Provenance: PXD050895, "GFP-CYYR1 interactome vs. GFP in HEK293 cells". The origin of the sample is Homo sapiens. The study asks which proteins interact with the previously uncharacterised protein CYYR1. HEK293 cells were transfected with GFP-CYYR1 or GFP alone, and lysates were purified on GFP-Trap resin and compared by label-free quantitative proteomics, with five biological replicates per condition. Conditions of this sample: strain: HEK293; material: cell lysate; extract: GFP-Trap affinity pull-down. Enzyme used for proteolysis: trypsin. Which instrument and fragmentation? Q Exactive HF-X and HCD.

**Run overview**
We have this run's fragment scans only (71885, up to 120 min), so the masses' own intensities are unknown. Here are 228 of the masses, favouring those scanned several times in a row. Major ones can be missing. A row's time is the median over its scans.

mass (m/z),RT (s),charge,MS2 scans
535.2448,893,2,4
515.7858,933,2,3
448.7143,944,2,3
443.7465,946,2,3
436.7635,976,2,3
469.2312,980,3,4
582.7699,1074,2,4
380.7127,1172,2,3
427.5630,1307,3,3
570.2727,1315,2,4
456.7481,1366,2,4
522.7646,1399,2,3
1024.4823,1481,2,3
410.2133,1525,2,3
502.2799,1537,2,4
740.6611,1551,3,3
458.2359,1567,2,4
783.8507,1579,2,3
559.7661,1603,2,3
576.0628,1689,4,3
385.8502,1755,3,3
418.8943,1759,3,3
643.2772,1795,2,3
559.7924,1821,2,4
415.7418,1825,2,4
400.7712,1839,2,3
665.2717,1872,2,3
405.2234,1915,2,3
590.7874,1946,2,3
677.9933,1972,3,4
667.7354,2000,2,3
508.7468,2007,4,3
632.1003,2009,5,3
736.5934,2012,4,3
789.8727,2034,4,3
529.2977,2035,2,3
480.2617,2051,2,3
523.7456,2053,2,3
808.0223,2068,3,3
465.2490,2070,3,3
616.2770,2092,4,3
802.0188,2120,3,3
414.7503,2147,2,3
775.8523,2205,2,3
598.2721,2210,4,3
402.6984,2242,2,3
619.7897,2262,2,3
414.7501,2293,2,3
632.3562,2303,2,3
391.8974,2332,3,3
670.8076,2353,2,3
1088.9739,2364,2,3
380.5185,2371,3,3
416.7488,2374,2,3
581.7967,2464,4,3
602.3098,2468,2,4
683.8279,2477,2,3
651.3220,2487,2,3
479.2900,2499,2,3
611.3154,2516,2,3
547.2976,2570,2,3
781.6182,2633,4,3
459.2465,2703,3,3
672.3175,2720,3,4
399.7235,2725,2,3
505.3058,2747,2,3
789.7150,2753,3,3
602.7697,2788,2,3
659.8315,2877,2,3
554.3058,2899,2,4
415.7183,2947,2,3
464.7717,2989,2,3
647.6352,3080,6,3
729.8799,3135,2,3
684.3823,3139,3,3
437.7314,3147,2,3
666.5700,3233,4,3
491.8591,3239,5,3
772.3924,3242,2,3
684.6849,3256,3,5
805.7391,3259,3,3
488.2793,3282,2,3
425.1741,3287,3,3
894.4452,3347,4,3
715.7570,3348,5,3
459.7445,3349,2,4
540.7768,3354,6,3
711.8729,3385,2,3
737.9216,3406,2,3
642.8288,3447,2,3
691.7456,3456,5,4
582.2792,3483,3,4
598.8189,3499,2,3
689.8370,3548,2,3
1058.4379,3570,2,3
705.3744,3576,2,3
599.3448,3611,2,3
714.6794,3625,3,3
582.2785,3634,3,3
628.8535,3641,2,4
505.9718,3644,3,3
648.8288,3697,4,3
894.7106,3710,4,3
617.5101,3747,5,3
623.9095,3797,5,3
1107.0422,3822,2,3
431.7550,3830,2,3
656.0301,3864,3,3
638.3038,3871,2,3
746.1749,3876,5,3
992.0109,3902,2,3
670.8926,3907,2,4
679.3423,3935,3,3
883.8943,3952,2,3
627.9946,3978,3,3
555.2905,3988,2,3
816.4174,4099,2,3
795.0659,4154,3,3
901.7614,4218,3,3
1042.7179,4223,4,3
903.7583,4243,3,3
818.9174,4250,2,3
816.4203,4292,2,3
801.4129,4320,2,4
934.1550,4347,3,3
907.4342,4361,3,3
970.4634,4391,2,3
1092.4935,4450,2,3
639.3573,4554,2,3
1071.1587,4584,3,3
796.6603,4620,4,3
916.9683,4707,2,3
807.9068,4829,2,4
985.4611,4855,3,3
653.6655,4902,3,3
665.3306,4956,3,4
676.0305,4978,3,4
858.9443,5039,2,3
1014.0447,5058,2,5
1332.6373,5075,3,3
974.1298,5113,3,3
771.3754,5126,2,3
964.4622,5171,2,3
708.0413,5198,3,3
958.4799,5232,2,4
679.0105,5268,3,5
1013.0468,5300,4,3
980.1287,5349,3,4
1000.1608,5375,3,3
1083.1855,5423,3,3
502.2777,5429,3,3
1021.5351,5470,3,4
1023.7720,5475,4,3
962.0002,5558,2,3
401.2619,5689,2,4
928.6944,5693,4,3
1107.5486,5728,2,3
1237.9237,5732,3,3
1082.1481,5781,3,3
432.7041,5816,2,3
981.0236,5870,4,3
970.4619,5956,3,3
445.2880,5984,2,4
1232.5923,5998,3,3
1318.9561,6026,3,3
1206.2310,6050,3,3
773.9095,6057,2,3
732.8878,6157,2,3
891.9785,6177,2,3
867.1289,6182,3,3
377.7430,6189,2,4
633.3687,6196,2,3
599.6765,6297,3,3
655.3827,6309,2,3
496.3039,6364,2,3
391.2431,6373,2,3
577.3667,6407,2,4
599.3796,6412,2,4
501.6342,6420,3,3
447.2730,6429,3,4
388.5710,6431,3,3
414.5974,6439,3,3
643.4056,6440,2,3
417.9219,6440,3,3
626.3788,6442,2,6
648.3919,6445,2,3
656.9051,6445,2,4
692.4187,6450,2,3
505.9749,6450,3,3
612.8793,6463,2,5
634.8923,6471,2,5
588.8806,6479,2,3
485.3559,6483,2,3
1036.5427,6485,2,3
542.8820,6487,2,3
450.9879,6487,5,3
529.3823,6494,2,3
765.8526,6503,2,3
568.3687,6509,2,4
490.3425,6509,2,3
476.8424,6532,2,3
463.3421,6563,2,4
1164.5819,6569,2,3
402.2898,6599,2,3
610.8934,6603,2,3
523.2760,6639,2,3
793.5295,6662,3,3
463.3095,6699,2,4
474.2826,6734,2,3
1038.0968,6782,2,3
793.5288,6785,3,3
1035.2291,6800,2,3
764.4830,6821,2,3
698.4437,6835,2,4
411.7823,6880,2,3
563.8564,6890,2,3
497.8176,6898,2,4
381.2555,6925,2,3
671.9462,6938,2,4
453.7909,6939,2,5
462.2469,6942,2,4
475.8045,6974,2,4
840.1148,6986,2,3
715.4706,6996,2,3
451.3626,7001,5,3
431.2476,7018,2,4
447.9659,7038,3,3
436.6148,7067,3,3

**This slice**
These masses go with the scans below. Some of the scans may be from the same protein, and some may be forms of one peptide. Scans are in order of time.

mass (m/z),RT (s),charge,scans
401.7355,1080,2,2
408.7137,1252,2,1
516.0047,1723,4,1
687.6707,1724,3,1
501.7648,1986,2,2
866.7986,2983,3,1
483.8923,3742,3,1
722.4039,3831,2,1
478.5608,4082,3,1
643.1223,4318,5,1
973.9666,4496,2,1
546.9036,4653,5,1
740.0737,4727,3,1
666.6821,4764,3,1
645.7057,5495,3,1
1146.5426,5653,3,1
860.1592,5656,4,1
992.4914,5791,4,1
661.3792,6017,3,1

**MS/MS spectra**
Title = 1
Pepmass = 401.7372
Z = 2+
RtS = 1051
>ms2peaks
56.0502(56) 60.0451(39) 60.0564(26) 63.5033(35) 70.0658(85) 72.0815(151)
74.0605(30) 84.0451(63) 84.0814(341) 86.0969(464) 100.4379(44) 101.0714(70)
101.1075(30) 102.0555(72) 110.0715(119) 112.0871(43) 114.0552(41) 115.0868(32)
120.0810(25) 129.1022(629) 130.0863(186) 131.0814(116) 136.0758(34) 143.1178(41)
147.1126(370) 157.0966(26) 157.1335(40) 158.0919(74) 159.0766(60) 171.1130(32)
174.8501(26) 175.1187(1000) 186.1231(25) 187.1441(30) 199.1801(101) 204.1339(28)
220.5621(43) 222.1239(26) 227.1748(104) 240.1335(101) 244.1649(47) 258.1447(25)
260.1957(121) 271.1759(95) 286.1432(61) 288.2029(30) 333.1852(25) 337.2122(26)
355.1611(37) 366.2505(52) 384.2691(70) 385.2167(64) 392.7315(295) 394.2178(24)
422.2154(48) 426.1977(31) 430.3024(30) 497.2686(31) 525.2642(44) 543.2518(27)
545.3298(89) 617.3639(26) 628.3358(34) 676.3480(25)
Best candidate: EKDAVLK, high
Source protein: MAP kinase-activated protein kinase 3 (MAPKAPK3, Q16644) (or a close relative)
Peak assignments:
ion	m/z
y1-H2O+	129.1022
imm. L/I	86.0969
y1+	147.1126
imm. K-NH3	84.0814
parent-H2O++	392.7315
y1-NH3+	130.0863
imm. V	72.0815
y2+	260.1957
b2-H2O+	240.1335
y5+	545.3298
a1+	102.0555
imm. E-H2O	84.0451
b5-H2O+	525.2642
b3-H2O+	355.1611
b4-H2O+	426.1977
imm. K	101.1075
y4+	430.3024
y6++	337.2122
b2+	258.1447

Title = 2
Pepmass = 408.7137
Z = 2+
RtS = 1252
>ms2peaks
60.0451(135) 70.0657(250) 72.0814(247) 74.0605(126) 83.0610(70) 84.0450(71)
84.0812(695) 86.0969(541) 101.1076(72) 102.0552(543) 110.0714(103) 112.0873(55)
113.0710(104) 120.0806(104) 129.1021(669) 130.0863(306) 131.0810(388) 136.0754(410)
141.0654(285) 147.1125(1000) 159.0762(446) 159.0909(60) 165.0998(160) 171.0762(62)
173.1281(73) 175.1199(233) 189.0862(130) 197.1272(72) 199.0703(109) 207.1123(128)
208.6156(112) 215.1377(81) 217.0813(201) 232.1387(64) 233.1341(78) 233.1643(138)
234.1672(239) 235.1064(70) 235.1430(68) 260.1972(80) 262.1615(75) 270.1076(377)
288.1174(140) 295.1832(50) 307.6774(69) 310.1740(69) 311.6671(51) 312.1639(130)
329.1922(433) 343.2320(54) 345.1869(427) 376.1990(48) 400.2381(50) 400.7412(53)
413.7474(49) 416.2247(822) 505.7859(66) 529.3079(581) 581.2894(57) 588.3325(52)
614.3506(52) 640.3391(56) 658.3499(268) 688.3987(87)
Best candidate: ASELSPGR, very high
Source protein: FAD synthase (FLAD1, Q8NFF5)
Peak assignments:
ion	m/z
y4+	416.2247
y5+	529.3079
imm. E	102.0552
imm. L/I	86.0969
b2+	159.0762
y3+	329.1922
a2+	131.0810
b3-H2O+	270.1076
b2-H2O+	141.0654
y6+	658.3499
imm. P	70.0657
y1+	175.1199
b3+	288.1174
imm. S	60.0451
y3-NH3+	312.1639
y4++	208.6156
imm. E-H2O	84.0450
y2+	232.1387
y6-H2O+	640.3391
imm. R-NH3	112.0873

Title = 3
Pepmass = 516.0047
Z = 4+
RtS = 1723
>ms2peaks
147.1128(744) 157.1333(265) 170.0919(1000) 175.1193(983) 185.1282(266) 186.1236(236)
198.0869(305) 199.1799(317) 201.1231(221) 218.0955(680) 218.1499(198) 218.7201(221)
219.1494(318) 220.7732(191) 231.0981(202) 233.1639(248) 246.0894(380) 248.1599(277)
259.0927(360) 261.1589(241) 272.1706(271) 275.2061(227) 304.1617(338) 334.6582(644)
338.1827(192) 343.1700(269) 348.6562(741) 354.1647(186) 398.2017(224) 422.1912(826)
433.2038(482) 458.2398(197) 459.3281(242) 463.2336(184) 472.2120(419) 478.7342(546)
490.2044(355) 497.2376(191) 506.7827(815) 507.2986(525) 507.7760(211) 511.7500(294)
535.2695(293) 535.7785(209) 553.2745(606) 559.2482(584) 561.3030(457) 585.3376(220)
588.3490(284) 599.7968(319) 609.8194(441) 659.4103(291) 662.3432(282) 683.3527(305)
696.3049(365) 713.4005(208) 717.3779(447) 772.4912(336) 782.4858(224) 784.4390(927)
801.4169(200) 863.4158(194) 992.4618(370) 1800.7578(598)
Best candidate: RADESHFLIENSTKEER, very high
Source protein: DNA topoisomerase 2-binding protein 1 (TOPBP1, Q92547)
Peak assignments:
ion	m/z
y1+	175.1193
b7++	422.1912
b6++	348.6562
y9++	553.2745
b5+	559.2482
b8++	478.7342
y3+	433.2038
y4+	561.3030
y10++	609.8194
b4+	472.2120
y8+	992.4618
b6+	696.3049
y2+	304.1617
b10++	599.7968
y11++	683.3527
parent-NH3++++	511.7500
b9++	535.2695
y5+	662.3432
b3+	343.1700
y7+	863.4158

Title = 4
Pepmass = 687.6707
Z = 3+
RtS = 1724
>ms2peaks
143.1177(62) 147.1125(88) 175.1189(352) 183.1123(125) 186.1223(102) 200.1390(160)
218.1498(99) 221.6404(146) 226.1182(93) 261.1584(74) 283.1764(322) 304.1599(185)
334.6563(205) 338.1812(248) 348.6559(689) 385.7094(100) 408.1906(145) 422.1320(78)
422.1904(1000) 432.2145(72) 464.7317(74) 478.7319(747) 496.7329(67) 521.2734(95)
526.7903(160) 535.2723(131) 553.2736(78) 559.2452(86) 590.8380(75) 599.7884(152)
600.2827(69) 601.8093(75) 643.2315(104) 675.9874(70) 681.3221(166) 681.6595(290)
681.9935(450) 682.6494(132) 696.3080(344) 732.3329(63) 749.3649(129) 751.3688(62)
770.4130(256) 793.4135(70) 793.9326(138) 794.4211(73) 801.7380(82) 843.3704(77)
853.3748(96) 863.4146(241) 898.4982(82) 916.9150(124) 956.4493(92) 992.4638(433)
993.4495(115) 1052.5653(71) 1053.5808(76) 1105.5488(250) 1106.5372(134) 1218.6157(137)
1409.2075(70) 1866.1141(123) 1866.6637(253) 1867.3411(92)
Same neutral mass as scan 3, in a different charge state and at about the same time. Shared peaks include scan 3's b8++, b9++, b10++, y1+, y2+, y7+, y8+ and y9++.
Best candidate: RADESHFLIENSTKEER, very high
Source protein: DNA topoisomerase 2-binding protein 1 (TOPBP1, Q92547)
Peak assignments:
ion	m/z
b7++	422.1904
b8++	478.7319
b6++	348.6559
parent-NH3+++	681.9935
y8+	992.4638
y1+	175.1189
b6+	696.3080
parent-H2O+++	681.6595
y9+	1105.5488
y7+	863.4146
y2+	304.1599
b10++	599.7884
y10+	1218.6157
b9++	535.2723
y6+	749.3649
b8+	956.4493
b5+	559.2452
y9++	553.2736
b7+	843.3704
int FL	261.1584
y7++	432.2145
y8++	496.7329

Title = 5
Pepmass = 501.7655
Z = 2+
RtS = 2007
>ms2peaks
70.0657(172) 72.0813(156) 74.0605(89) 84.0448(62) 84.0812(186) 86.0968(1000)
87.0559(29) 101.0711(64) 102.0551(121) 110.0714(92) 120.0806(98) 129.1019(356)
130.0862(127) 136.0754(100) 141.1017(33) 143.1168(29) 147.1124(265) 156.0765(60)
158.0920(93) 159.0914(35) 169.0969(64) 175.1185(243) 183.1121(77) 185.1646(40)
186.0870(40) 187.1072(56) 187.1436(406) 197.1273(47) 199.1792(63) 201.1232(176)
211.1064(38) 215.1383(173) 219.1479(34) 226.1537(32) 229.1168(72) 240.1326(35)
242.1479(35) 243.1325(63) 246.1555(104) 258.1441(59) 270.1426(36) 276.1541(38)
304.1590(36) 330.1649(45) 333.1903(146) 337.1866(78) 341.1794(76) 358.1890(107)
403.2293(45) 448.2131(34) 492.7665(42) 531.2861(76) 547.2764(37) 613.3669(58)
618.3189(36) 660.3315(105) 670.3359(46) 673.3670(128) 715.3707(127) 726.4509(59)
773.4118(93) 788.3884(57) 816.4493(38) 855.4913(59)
Best candidate: TLDPKDWK, very high
Source protein: DnaJ homolog subfamily C member 2 (DNAJC2, Q99543)
Peak assignments:
ion	m/z
imm. L/I	86.0968
a2+	187.1436
y1-H2O+	129.1019
y1+	147.1124
imm. K-NH3	84.0812
int LD-CO	201.1232
b2+	215.1383
imm. P	70.0657
y2+	333.1903
y5+	673.3670
y1-NH3+	130.0862
a1+	74.0605
y5++	337.1866
int DPK	341.1794
int LD	229.1168
y6+	788.3884
b2-H2O+	197.1273
b6+	670.3359
b3+	330.1649
parent-H2O++	492.7665
imm. W	159.0914
y3+	448.2131
int PK	226.1537

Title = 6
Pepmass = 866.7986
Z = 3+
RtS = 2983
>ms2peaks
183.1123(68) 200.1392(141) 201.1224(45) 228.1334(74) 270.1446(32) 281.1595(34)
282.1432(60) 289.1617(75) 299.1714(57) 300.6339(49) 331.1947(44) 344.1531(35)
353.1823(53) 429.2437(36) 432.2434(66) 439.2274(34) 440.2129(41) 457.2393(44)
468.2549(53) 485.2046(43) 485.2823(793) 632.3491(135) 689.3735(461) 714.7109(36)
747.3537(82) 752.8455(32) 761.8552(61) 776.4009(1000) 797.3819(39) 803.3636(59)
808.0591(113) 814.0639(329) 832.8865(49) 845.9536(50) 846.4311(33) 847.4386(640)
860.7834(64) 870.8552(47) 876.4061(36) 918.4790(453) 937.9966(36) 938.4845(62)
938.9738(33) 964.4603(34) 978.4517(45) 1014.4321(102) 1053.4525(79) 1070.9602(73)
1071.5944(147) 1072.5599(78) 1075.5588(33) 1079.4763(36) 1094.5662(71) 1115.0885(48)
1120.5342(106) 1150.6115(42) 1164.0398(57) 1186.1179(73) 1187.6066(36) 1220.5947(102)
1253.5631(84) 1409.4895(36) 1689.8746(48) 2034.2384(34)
Best candidate: QVAASPAVGQPLQKEPSLHLDTPSK, high
Source protein: DNA topoisomerase 2-binding protein 1 (TOPBP1, Q92547)
Peak assignments:
ion	m/z
y20++	1071.5944
a2+	200.1392
b2+	228.1334
y23++	1186.1179
y10+	1094.5662
y4+	432.2434
parent-H2O+++	860.7834
b3-NH3+	282.1432
b3+	299.1714
b4-NH3+	353.1823
y21++	1115.0885
y3+	331.1947
b5+	457.2393
y22++	1150.6115
b5-NH3+	440.2129
y17++	937.9966
a5+	429.2437
b3-H2O+	281.1595
b5-H2O+	439.2274
b21-NH3++	1075.5588

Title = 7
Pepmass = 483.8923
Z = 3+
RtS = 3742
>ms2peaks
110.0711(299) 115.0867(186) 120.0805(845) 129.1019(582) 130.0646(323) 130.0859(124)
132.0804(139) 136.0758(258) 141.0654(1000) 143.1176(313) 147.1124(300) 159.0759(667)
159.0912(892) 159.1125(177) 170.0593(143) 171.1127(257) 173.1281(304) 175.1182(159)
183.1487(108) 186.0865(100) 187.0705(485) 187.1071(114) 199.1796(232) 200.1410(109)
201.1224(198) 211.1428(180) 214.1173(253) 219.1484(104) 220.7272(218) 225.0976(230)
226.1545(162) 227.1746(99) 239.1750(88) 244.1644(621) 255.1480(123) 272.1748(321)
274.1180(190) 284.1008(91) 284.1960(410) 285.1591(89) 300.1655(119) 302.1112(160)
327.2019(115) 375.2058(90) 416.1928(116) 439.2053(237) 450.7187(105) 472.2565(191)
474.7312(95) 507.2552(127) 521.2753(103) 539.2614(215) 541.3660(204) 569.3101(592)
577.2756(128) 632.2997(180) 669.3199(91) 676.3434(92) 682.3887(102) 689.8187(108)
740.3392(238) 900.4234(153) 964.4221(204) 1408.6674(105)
Best candidate: ADWLSHYWM(+15.99)PK, high
Source protein: Asparagine synthetase [glutamine-hydrolyzing] (ASNS, P08243)
Peak assignments:
ion	m/z
imm. W	159.0912
a2+	159.0759
y2+	244.1644
y1-H2O+	129.1019
b2+	187.0705
y1+	147.1124
imm. H	110.0711
imm. Y	136.0758
y5+	740.3392
y6++	439.2053
y8++	539.2614
y7+	964.4221
y9++	632.2997
y2-H2O+	226.1545
y4+	577.2756
y1-NH3+	130.0859
y3-CH4SO+	327.2019
y10++	689.8187
y5-CH4SO+	676.3434

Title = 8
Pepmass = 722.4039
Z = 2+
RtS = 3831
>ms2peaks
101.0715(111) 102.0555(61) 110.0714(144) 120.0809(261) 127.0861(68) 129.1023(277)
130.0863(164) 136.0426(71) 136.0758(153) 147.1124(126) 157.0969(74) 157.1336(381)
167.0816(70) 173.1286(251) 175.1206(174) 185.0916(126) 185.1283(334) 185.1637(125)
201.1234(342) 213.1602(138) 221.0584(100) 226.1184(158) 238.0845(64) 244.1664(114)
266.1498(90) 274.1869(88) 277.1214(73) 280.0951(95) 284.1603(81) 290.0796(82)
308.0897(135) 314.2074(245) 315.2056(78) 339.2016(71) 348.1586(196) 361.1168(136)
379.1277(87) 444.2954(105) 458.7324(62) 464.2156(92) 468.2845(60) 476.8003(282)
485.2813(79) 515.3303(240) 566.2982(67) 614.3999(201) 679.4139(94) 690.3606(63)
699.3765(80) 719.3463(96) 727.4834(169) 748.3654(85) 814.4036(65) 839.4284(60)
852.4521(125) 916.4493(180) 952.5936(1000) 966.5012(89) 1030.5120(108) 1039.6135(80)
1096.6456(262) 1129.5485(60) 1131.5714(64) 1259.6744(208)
Best candidate: ALM(+31.99)GSPQLVAAVVR, high
Source protein: Junction plakoglobin (JUP, P14923)
Peak assignments:
ion	m/z
y9+	952.5936
a2+	157.1336
b2+	185.1283
y9++	476.8003
y11+	1096.6456
y5+	515.3303
y12+	1259.6744
y6+	614.3999
b3+	348.1586
y1+	175.1206
y7+	727.4834
int PQ	226.1184
int LV	213.1602
int M(+31.99)GS	308.0897
int SP	185.0916
int LV-CO	185.1637
imm. Q	101.0715
y4+	444.2954
int M(+31.99)G	221.0584
y2+	274.1869
int M(+31.99)GS-H2O	290.0796
int SP-CO	157.0969
int LM(+31.99)	277.1214
int PQL	339.2016
int SP-H2O	167.0816
y9-NH3++	468.2845

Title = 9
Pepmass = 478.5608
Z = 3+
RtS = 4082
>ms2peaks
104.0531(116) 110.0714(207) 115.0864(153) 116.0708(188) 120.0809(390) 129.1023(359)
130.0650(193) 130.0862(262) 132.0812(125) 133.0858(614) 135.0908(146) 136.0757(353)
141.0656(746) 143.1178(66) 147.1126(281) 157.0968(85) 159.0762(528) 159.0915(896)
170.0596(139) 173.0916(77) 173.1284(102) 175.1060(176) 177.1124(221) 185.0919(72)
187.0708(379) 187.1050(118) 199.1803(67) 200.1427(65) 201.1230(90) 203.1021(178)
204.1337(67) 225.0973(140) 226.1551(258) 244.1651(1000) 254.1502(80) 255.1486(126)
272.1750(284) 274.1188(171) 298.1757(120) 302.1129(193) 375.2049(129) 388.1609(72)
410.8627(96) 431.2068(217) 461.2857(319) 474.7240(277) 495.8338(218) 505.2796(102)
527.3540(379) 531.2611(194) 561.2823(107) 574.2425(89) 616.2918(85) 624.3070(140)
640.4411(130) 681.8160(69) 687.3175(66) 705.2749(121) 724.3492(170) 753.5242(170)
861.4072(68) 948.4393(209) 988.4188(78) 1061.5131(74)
Compared with scan 7, the neutral mass is about 15.99 Da lighter. Recurring here: scan 7's b2+, y1+ and y2+. Shifted by that mass, divided by the ion's charge: that scan's y4+ to 561.2823, y5+ to 724.3492, y6++ to 431.2068, y7+ to 948.4393, y8++ to 531.2611.
Best candidate: ADWLSHYWMPK, very high
Source protein: Asparagine synthetase [glutamine-hydrolyzing] (ASNS, P08243)
Peak assignments:
ion	m/z
y2+	244.1651
imm. W	159.0915
a2+	159.0762
b2+	187.0708
y1-H2O+	129.1023
imm. Y	136.0757
y1+	147.1126
y7++	474.7240
y1-NH3+	130.0862
y2-H2O+	226.1551
y6++	431.2068
y7+	948.4393
imm. H	110.0714
y8++	531.2611
int DW	302.1129
int DW-CO	274.1188
y5+	724.3492
int SH	225.0973
y9++	624.3070
y3+	375.2049
imm. M	104.0531
y4+	561.2823
int LS-CO	173.1284
int LS	201.1230
int SHYW	574.2425
y8+	1061.5131
int SHY	388.1609
y10++	681.8160
y6+	861.4072

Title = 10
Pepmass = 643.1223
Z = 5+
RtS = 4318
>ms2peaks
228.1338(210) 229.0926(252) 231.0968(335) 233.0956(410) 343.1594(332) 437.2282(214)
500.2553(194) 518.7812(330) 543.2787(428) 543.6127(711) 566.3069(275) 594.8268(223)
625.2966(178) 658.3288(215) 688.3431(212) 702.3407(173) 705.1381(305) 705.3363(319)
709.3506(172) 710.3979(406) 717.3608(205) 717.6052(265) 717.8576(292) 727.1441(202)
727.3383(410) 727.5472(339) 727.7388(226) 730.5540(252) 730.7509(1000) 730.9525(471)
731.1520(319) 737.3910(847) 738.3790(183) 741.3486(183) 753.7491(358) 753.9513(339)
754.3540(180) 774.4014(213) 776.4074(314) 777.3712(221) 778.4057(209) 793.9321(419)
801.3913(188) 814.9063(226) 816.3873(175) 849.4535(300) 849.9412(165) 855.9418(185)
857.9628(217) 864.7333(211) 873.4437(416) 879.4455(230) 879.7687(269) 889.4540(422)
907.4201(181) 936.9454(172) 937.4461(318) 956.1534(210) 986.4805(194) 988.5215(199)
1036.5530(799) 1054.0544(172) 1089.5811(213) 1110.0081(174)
Best candidate: MTITEFMNHPWIMQSTKVPQTPLHTSR, high
Source protein: MAP kinase-activated protein kinase 2 (MAPKAPK2, P49137)
Peak assignments:
ion	m/z
y9+	1036.5530
b2+	233.0956
y6+	710.3979
y9++	518.7812
b6-H2O+	705.3363
y22+++	879.4455
y24+++	956.1534
y4+	500.2553
y15++	855.9418
y18++	1054.0544

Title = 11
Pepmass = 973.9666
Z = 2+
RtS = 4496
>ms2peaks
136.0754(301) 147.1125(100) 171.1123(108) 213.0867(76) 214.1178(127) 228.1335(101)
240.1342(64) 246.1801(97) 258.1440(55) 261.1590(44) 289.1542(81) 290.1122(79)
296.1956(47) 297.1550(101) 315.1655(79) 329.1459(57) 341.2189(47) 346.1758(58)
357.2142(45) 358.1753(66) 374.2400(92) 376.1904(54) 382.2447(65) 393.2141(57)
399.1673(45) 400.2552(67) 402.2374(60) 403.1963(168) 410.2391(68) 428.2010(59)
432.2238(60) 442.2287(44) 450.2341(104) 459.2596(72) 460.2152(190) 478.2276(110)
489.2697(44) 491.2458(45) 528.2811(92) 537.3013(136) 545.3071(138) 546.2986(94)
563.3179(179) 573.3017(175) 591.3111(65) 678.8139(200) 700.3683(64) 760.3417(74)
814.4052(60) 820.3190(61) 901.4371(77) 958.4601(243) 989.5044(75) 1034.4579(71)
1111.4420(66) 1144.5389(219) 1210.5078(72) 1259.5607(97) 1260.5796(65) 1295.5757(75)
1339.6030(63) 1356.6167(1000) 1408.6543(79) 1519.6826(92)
Best candidate: LGLGSYPDWGSNYYQVK, very high
Source protein: FAD synthase (FLAD1, Q8NFF5)
Peak assignments:
ion	m/z
y11+	1356.6167
imm. Y	136.0754
y8+	958.4601
y9+	1144.5389
y11++	678.8139
a6+	563.3179
b6-H2O+	573.3017
y4+	537.3013
b2+	171.1123
int QV	228.1335
y1+	147.1125
y10+	1259.5607
y2+	246.1801
y12+	1519.6826
y3+	374.2400
int GLGS	315.1655
y7+	901.4371
int PD	213.0867
y12++	760.3417
b5-H2O+	410.2391
b6+	591.3111
y5+	700.3683
int LGS-H2O	240.1342
y11-NH3+	1339.6030
y6+	814.4052
int LGS	258.1440
b4+	341.2189
y3-NH3+	357.2142
int PDW	399.1673

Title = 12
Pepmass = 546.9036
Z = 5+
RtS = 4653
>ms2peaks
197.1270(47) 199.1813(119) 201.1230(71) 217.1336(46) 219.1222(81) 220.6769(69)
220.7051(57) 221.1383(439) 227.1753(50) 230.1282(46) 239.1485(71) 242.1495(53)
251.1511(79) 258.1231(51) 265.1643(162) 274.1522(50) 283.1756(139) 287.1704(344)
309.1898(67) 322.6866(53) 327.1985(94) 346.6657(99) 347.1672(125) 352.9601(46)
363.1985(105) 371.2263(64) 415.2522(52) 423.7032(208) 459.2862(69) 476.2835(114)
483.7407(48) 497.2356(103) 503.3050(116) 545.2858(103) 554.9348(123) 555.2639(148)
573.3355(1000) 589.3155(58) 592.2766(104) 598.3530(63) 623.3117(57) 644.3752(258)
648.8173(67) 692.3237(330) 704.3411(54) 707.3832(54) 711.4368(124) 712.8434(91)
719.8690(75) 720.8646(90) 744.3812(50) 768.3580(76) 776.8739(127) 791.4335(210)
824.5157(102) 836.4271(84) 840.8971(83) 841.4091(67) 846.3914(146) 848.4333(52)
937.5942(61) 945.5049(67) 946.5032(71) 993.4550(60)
Best candidate: KGLLGELILLQQQIQEHEEEARR, high
Source protein: Isoform 2 of Dynamin-like GTPase OPA1, mitochondrial (OPA1, O60313-2) (or a close relative)
Peak assignments:
ion	m/z
y12++	776.8739
b7+	711.4368
y9++	592.2766
b8+	824.5157
y11++	712.8434
y13++	840.8971
y12-NH3++	768.3580
y10++	648.8173
b6+	598.3530
b9+	937.5942
y11-NH3++	704.3411

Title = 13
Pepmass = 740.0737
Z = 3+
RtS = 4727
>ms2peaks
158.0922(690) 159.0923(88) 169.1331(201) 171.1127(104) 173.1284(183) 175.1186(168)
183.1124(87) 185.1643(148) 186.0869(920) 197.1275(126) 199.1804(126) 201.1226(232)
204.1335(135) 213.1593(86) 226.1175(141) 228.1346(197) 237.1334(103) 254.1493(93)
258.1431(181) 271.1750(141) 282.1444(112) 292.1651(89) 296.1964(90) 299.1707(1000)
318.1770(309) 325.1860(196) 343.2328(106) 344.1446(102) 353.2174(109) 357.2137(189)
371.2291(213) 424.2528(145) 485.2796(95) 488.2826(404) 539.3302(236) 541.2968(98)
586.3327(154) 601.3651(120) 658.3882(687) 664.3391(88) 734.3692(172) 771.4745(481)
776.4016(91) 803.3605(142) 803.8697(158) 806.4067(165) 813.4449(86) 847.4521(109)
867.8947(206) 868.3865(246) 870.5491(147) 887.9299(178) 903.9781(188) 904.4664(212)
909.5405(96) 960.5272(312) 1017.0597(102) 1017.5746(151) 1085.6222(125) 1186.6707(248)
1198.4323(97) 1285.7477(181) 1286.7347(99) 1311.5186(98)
Best candidate: NAIIDDYKVTSQVLGLGINGK, very high
Source protein: MAP kinase-activated protein kinase 2 (MAPKAPK2, P49137)
Peak assignments:
ion	m/z
b3+	299.1707
b2+	186.0869
a2+	158.0922
y7+	658.3882
y8+	771.4745
y5+	488.2826
y18++	960.5272
y3+	318.1770
y12+	1186.6707
int VT	201.1226
int QV	228.1346
y17++	903.9781
int VT-CO	173.1284
y13+	1285.7477
int VL-CO	185.1643
y9+	870.5491
a3+	271.1750
y2+	204.1335
y11+	1085.6222
y6+	601.3651
b3-NH3+	282.1444
int LG	171.1127
int IDD	344.1446
y19++	1017.0597
int YK	292.1651
int VT-H2O	183.1124
int VL	213.1593

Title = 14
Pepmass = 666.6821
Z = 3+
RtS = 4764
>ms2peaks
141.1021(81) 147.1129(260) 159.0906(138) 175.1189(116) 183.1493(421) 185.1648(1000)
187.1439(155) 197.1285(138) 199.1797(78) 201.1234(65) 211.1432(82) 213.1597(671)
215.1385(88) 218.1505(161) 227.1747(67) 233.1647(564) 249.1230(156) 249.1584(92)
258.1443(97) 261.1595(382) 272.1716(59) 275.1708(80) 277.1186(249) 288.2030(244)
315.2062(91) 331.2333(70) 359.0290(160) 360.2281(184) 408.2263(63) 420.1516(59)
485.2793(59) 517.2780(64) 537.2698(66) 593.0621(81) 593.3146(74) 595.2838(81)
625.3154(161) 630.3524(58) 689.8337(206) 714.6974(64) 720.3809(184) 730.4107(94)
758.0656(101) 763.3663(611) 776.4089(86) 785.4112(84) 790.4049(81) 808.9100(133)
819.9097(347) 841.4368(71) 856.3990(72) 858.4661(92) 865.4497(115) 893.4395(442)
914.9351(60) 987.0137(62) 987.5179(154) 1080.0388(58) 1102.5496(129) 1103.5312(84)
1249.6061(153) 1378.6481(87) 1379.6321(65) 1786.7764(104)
Best candidate: VLFLFEFDEQGRELQK, very high
Source protein: Elongator complex protein 1 (ELP1, O95163)
Peak assignments:
ion	m/z
a2+	185.1648
b2+	213.1597
y12++	763.3663
int LF-CO	233.1647
y14++	893.4395
int LF	261.1595
y13++	819.9097
y1+	147.1129
int FE	277.1186
y11++	689.8337
b3+	360.2281
y10++	625.3154
int FE-CO	249.1230
y8+	987.5179
y10+	1249.6061
y9+	1102.5496
y2-NH3+	258.1443
y6+	730.4107
y7+	858.4661
y11+	1378.6481
y2+	275.1708
y7-NH3+	841.4368
int FLFE	537.2698
int FLF	408.2263

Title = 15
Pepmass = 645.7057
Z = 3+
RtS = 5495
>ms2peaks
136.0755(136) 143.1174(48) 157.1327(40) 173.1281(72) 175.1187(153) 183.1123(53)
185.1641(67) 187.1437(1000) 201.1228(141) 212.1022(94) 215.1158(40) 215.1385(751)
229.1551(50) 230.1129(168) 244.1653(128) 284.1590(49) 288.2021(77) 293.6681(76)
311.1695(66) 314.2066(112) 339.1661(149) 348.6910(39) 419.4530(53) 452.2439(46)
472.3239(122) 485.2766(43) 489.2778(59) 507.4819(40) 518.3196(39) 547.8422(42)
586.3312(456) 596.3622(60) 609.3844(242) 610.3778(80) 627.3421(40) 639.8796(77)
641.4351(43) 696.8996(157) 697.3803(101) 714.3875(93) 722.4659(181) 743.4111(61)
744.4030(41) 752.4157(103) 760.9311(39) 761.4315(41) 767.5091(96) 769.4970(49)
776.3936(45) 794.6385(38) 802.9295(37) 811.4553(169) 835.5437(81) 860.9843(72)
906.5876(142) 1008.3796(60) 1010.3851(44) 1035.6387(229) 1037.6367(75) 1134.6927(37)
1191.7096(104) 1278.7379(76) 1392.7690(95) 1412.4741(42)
Best candidate: TLVTQNSGVEALIHAILR, very high
Source protein: Junction plakoglobin (JUP, P14923)
Peak assignments:
ion	m/z
a2+	187.1437
b2+	215.1385
y5+	609.3844
y9+	1035.6387
y6+	722.4659
y15++	811.4553
int TQ	230.1129
y13++	696.8996
y1+	175.1187
y8+	906.5876
int VT	201.1228
y4+	472.3239
b3+	314.2066
y11+	1191.7096
y14-NH3++	752.4157
y13+	1392.7690
int TQ-H2O	212.1022
y7+	835.5437
y12++	639.8796
y2+	288.2021
y12+	1278.7379
int VT-CO	173.1281
y16++	860.9843
y11++	596.3622
int VT-H2O	183.1123
y14++ 13C	761.4315
y14++	760.9311
y9++	518.3196
y10+	1134.6927
y15-NH3++	802.9295

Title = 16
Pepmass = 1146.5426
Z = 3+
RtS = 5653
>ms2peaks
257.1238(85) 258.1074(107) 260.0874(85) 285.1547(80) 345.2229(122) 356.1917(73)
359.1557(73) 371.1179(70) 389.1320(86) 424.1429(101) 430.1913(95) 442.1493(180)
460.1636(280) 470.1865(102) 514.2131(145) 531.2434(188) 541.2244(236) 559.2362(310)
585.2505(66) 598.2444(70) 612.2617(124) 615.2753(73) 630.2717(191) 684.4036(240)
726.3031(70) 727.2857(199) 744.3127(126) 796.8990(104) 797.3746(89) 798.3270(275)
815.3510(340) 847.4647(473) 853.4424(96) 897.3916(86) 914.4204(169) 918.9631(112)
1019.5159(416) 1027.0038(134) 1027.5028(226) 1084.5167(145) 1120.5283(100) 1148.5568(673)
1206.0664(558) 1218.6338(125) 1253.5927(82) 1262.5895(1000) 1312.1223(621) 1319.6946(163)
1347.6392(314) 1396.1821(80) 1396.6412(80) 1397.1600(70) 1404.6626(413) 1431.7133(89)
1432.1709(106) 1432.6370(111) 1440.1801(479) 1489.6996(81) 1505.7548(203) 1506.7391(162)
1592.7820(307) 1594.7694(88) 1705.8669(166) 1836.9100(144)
Best candidate: AEGSDVANAVLDGADCIMLSGETAKGDYPLEAVR, very high
Source protein: Pyruvate kinase PKM (PKM, P14618)
Peak assignments:
ion	m/z
y24++	1262.5895
y22++	1148.5568
y25++	1312.1223
y23++	1206.0664
y28++	1440.1801
y7+	847.4647
y9+	1019.5159
y27++	1404.6626
b9+	815.3510
y26++	1347.6392
b6+	559.2362
y15+	1592.7820
b5+	460.1636
b9-NH3+	798.3270
y6+	684.4036
b6-H2O+	541.2244
b11+	1027.5028
y14+	1505.7548
b8-NH3+	727.2857
b7+	630.2717
a6+	531.2434
b5-H2O+	442.1493
b10+	914.4204
y16+	1705.8669
y12+	1319.6946
y20++	1084.5167
y17+	1836.9100
y19++	1027.0038
b8+	744.3127
y11+	1218.6338
b7-H2O+	612.2617
y3+	345.2229
y17++	918.9631
b3+	258.1074
y15++	796.8990
y16++	853.4424
y13-NH3+	1431.7133
int EGSD	389.1320
b10-NH3+	897.3916
int GSD	260.0874
int ANA	257.1238
y24-H2O++	1253.5927
y27-NH3++	1396.1821
int VAN	285.1547
int GSDV	359.1557
int VANA	356.1917
b8-H2O+	726.3031

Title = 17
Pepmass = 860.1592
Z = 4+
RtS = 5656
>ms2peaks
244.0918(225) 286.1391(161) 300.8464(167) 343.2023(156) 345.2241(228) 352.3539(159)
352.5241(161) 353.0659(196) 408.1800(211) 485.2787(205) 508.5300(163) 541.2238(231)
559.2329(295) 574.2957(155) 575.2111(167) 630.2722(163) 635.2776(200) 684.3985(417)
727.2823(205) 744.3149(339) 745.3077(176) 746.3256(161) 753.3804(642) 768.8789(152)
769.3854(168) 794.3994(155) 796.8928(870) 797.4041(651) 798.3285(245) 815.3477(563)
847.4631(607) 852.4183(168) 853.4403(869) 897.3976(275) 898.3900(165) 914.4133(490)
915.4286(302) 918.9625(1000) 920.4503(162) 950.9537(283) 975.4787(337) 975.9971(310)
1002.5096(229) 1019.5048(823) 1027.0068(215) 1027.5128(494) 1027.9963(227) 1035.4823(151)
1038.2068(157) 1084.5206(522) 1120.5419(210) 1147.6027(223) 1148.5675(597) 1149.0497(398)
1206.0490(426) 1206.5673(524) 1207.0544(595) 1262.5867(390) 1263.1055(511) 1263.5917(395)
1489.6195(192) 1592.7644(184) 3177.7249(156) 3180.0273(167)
The same neutral mass as scan 16, in a different charge state and at about the same time. Recurring here: that scan's y15++, y16++, y17++, y19++, y20++, y22++, y23++ and y24++.
Best candidate: AEGSDVANAVLDGADCIMLSGETAKGDYPLEAVR, very high
Source protein: Pyruvate kinase PKM (PKM, P14618)
Peak assignments:
ion	m/z
y17++	918.9625
y15++	796.8928
y16++	853.4403
y9+	1019.5048
y14++	753.3804
y7+	847.4631
y22++	1148.5675
b9+	815.3477
y20++	1084.5206
b11+	1027.5128
b10+	914.4133
y23++	1206.0490
y6+	684.3985
y24++	1262.5867
b8+	744.3149
b6+	559.2329
b10-NH3+	897.3976
b9-NH3+	798.3285
b6-H2O+	541.2238
y3+	345.2241
int DGA	244.0918
y10+	1147.6027
y19++	1027.0068
b8-NH3+	727.2823
y15+	1592.7644
b7+	630.2722
int DVA	286.1391

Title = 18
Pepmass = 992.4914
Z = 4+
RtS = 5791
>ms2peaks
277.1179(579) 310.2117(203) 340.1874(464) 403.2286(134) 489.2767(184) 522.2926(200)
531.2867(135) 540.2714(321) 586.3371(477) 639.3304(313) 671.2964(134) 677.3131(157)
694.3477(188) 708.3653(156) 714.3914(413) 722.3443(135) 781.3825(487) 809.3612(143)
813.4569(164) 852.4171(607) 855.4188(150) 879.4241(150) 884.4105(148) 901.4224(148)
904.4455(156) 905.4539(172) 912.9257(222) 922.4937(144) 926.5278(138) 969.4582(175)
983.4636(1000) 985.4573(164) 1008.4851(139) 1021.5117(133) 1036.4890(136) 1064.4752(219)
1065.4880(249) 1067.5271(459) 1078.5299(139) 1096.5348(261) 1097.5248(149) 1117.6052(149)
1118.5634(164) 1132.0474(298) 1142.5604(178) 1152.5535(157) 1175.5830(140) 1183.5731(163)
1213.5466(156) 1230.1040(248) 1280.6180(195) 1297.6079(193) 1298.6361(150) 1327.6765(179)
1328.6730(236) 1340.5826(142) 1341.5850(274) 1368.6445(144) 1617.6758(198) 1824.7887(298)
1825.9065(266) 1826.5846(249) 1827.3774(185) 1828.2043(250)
Best candidate: SLPEIWTLTYQQNSATPVLGPNSTANSIMASYQQQK, high
Source protein: Elongator complex protein 1 (ELP1, O95163)
Peak assignments:
ion	m/z
y8+	983.4636
y7+	852.4171
y6+	781.3825
int LPE	340.1874
y20++	1067.5271
y9-NH3++	540.2714
y9+	1096.5348
y17++	912.9257
int PVL	310.2117
b5-H2O+	522.2926
y11+	1297.6079
y5+	694.3477
y18++	969.4582
y10+	1183.5731
y5-NH3+	677.3131
b6-H2O+	708.3653
y16++	884.4105
b8-H2O+	922.4937
y12+	1368.6445
y9-H2O+	1078.5299
y4+	531.2867
y3+	403.2286

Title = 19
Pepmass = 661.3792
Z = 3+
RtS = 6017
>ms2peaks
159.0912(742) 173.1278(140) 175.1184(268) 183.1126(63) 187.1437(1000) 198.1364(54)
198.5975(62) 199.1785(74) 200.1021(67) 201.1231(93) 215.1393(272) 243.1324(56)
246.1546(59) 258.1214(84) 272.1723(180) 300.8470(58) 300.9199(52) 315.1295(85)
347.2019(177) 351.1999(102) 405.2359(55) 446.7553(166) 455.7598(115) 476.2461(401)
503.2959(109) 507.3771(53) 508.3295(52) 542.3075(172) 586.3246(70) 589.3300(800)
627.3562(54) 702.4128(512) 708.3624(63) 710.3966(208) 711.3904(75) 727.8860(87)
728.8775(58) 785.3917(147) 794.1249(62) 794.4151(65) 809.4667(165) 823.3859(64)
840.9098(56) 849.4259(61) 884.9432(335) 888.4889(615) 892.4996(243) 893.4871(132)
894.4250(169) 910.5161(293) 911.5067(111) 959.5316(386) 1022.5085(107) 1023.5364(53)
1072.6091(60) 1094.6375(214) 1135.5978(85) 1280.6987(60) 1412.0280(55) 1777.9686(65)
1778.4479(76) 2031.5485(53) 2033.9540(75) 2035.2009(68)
Best candidate: KWNLPAVTIAWLLETAR, very high
Source protein: DNA topoisomerase 2-binding protein 1 (TOPBP1, Q92547)
Peak assignments:
ion	m/z
int TI-CO	187.1437
y5+	589.3300
imm. W	159.0912
y7+	888.4889
y6+	702.4128
y4+	476.2461
y8+	959.5316
b8+	910.5161
int TI	215.1393
y1+	175.1184
b8-H2O+	892.4996
b10+	1094.6375
b6+	710.3966
y3+	347.2019
b4+	542.3075
b8-H2O++	446.7553
b7+	809.4667
int VT-CO	173.1278
b8-NH3+	893.4871
b8++	455.7598
b9-H2O++	503.2959
int VT	201.1231
int AW	258.1214
int VT-H2O	183.1126
y9+	1072.6091
b11+	1280.6987
y2+	246.1546
int LE	243.1324
b7++	405.2359

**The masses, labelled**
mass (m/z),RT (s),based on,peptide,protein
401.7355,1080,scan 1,EKDAVLK,MAPKAPK3 (or a close relative)
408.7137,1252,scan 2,ASELSPGR,FLAD1
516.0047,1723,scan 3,RADESHFLIENSTKEER,TOPBP1
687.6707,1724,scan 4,RADESHFLIENSTKEER,TOPBP1
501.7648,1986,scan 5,TLDPKDWK,DNAJC2
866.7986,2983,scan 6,QVAASPAVGQPLQKEPSLHLDTPSK,TOPBP1
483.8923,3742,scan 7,ADWLSHYWM(+15.99)PK,ASNS
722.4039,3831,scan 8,ALM(+31.99)GSPQLVAAVVR,JUP
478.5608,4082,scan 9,ADWLSHYWMPK,ASNS
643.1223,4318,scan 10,MTITEFMNHPWIMQSTKVPQTPLHTSR,MAPKAPK2
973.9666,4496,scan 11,LGLGSYPDWGSNYYQVK,FLAD1
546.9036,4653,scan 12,KGLLGELILLQQQIQEHEEEARR,OPA1 (or a close relative)
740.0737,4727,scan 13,NAIIDDYKVTSQVLGLGINGK,MAPKAPK2
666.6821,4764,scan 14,VLFLFEFDEQGRELQK,ELP1
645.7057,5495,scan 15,TLVTQNSGVEALIHAILR,JUP
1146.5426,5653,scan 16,AEGSDVANAVLDGADCIMLSGETAKGDYPLEAVR,PKM
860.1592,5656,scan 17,AEGSDVANAVLDGADCIMLSGETAKGDYPLEAVR,PKM
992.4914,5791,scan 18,SLPEIWTLTYQQNSATPVLGPNSTANSIMASYQQQK,ELP1
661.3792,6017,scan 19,KWNLPAVTIAWLLETAR,TOPBP1

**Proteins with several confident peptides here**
- Scans 2 and 11: 2 peptides of FAD synthase (FLAD1, Q8NFF5). These scans cover residues 102-109 and 308-324 of its 587 residues.
- Scans 3, 4, 6 and 19: 3 peptides of DNA topoisomerase 2-binding protein 1 (TOPBP1, Q92547). These scans cover residues 710-726, 730-746 and 801-825 of its 1522 residues.
- Scans 8 and 15: 2 peptides of Junction plakoglobin (JUP, P14923). These scans cover residues 178-191 and 427-444 of its 745 residues.
- Scans 10 and 13: 2 peptides of MAP kinase-activated protein kinase 2 (MAPKAPK2, P49137). These scans cover residues 57-77 and 314-340 of its 400 residues.
- Scans 14 and 18: 2 peptides of Elongator complex protein 1 (ELP1, O95163). These scans cover residues 1242-1257 and 1269-1304 of its 1332 residues.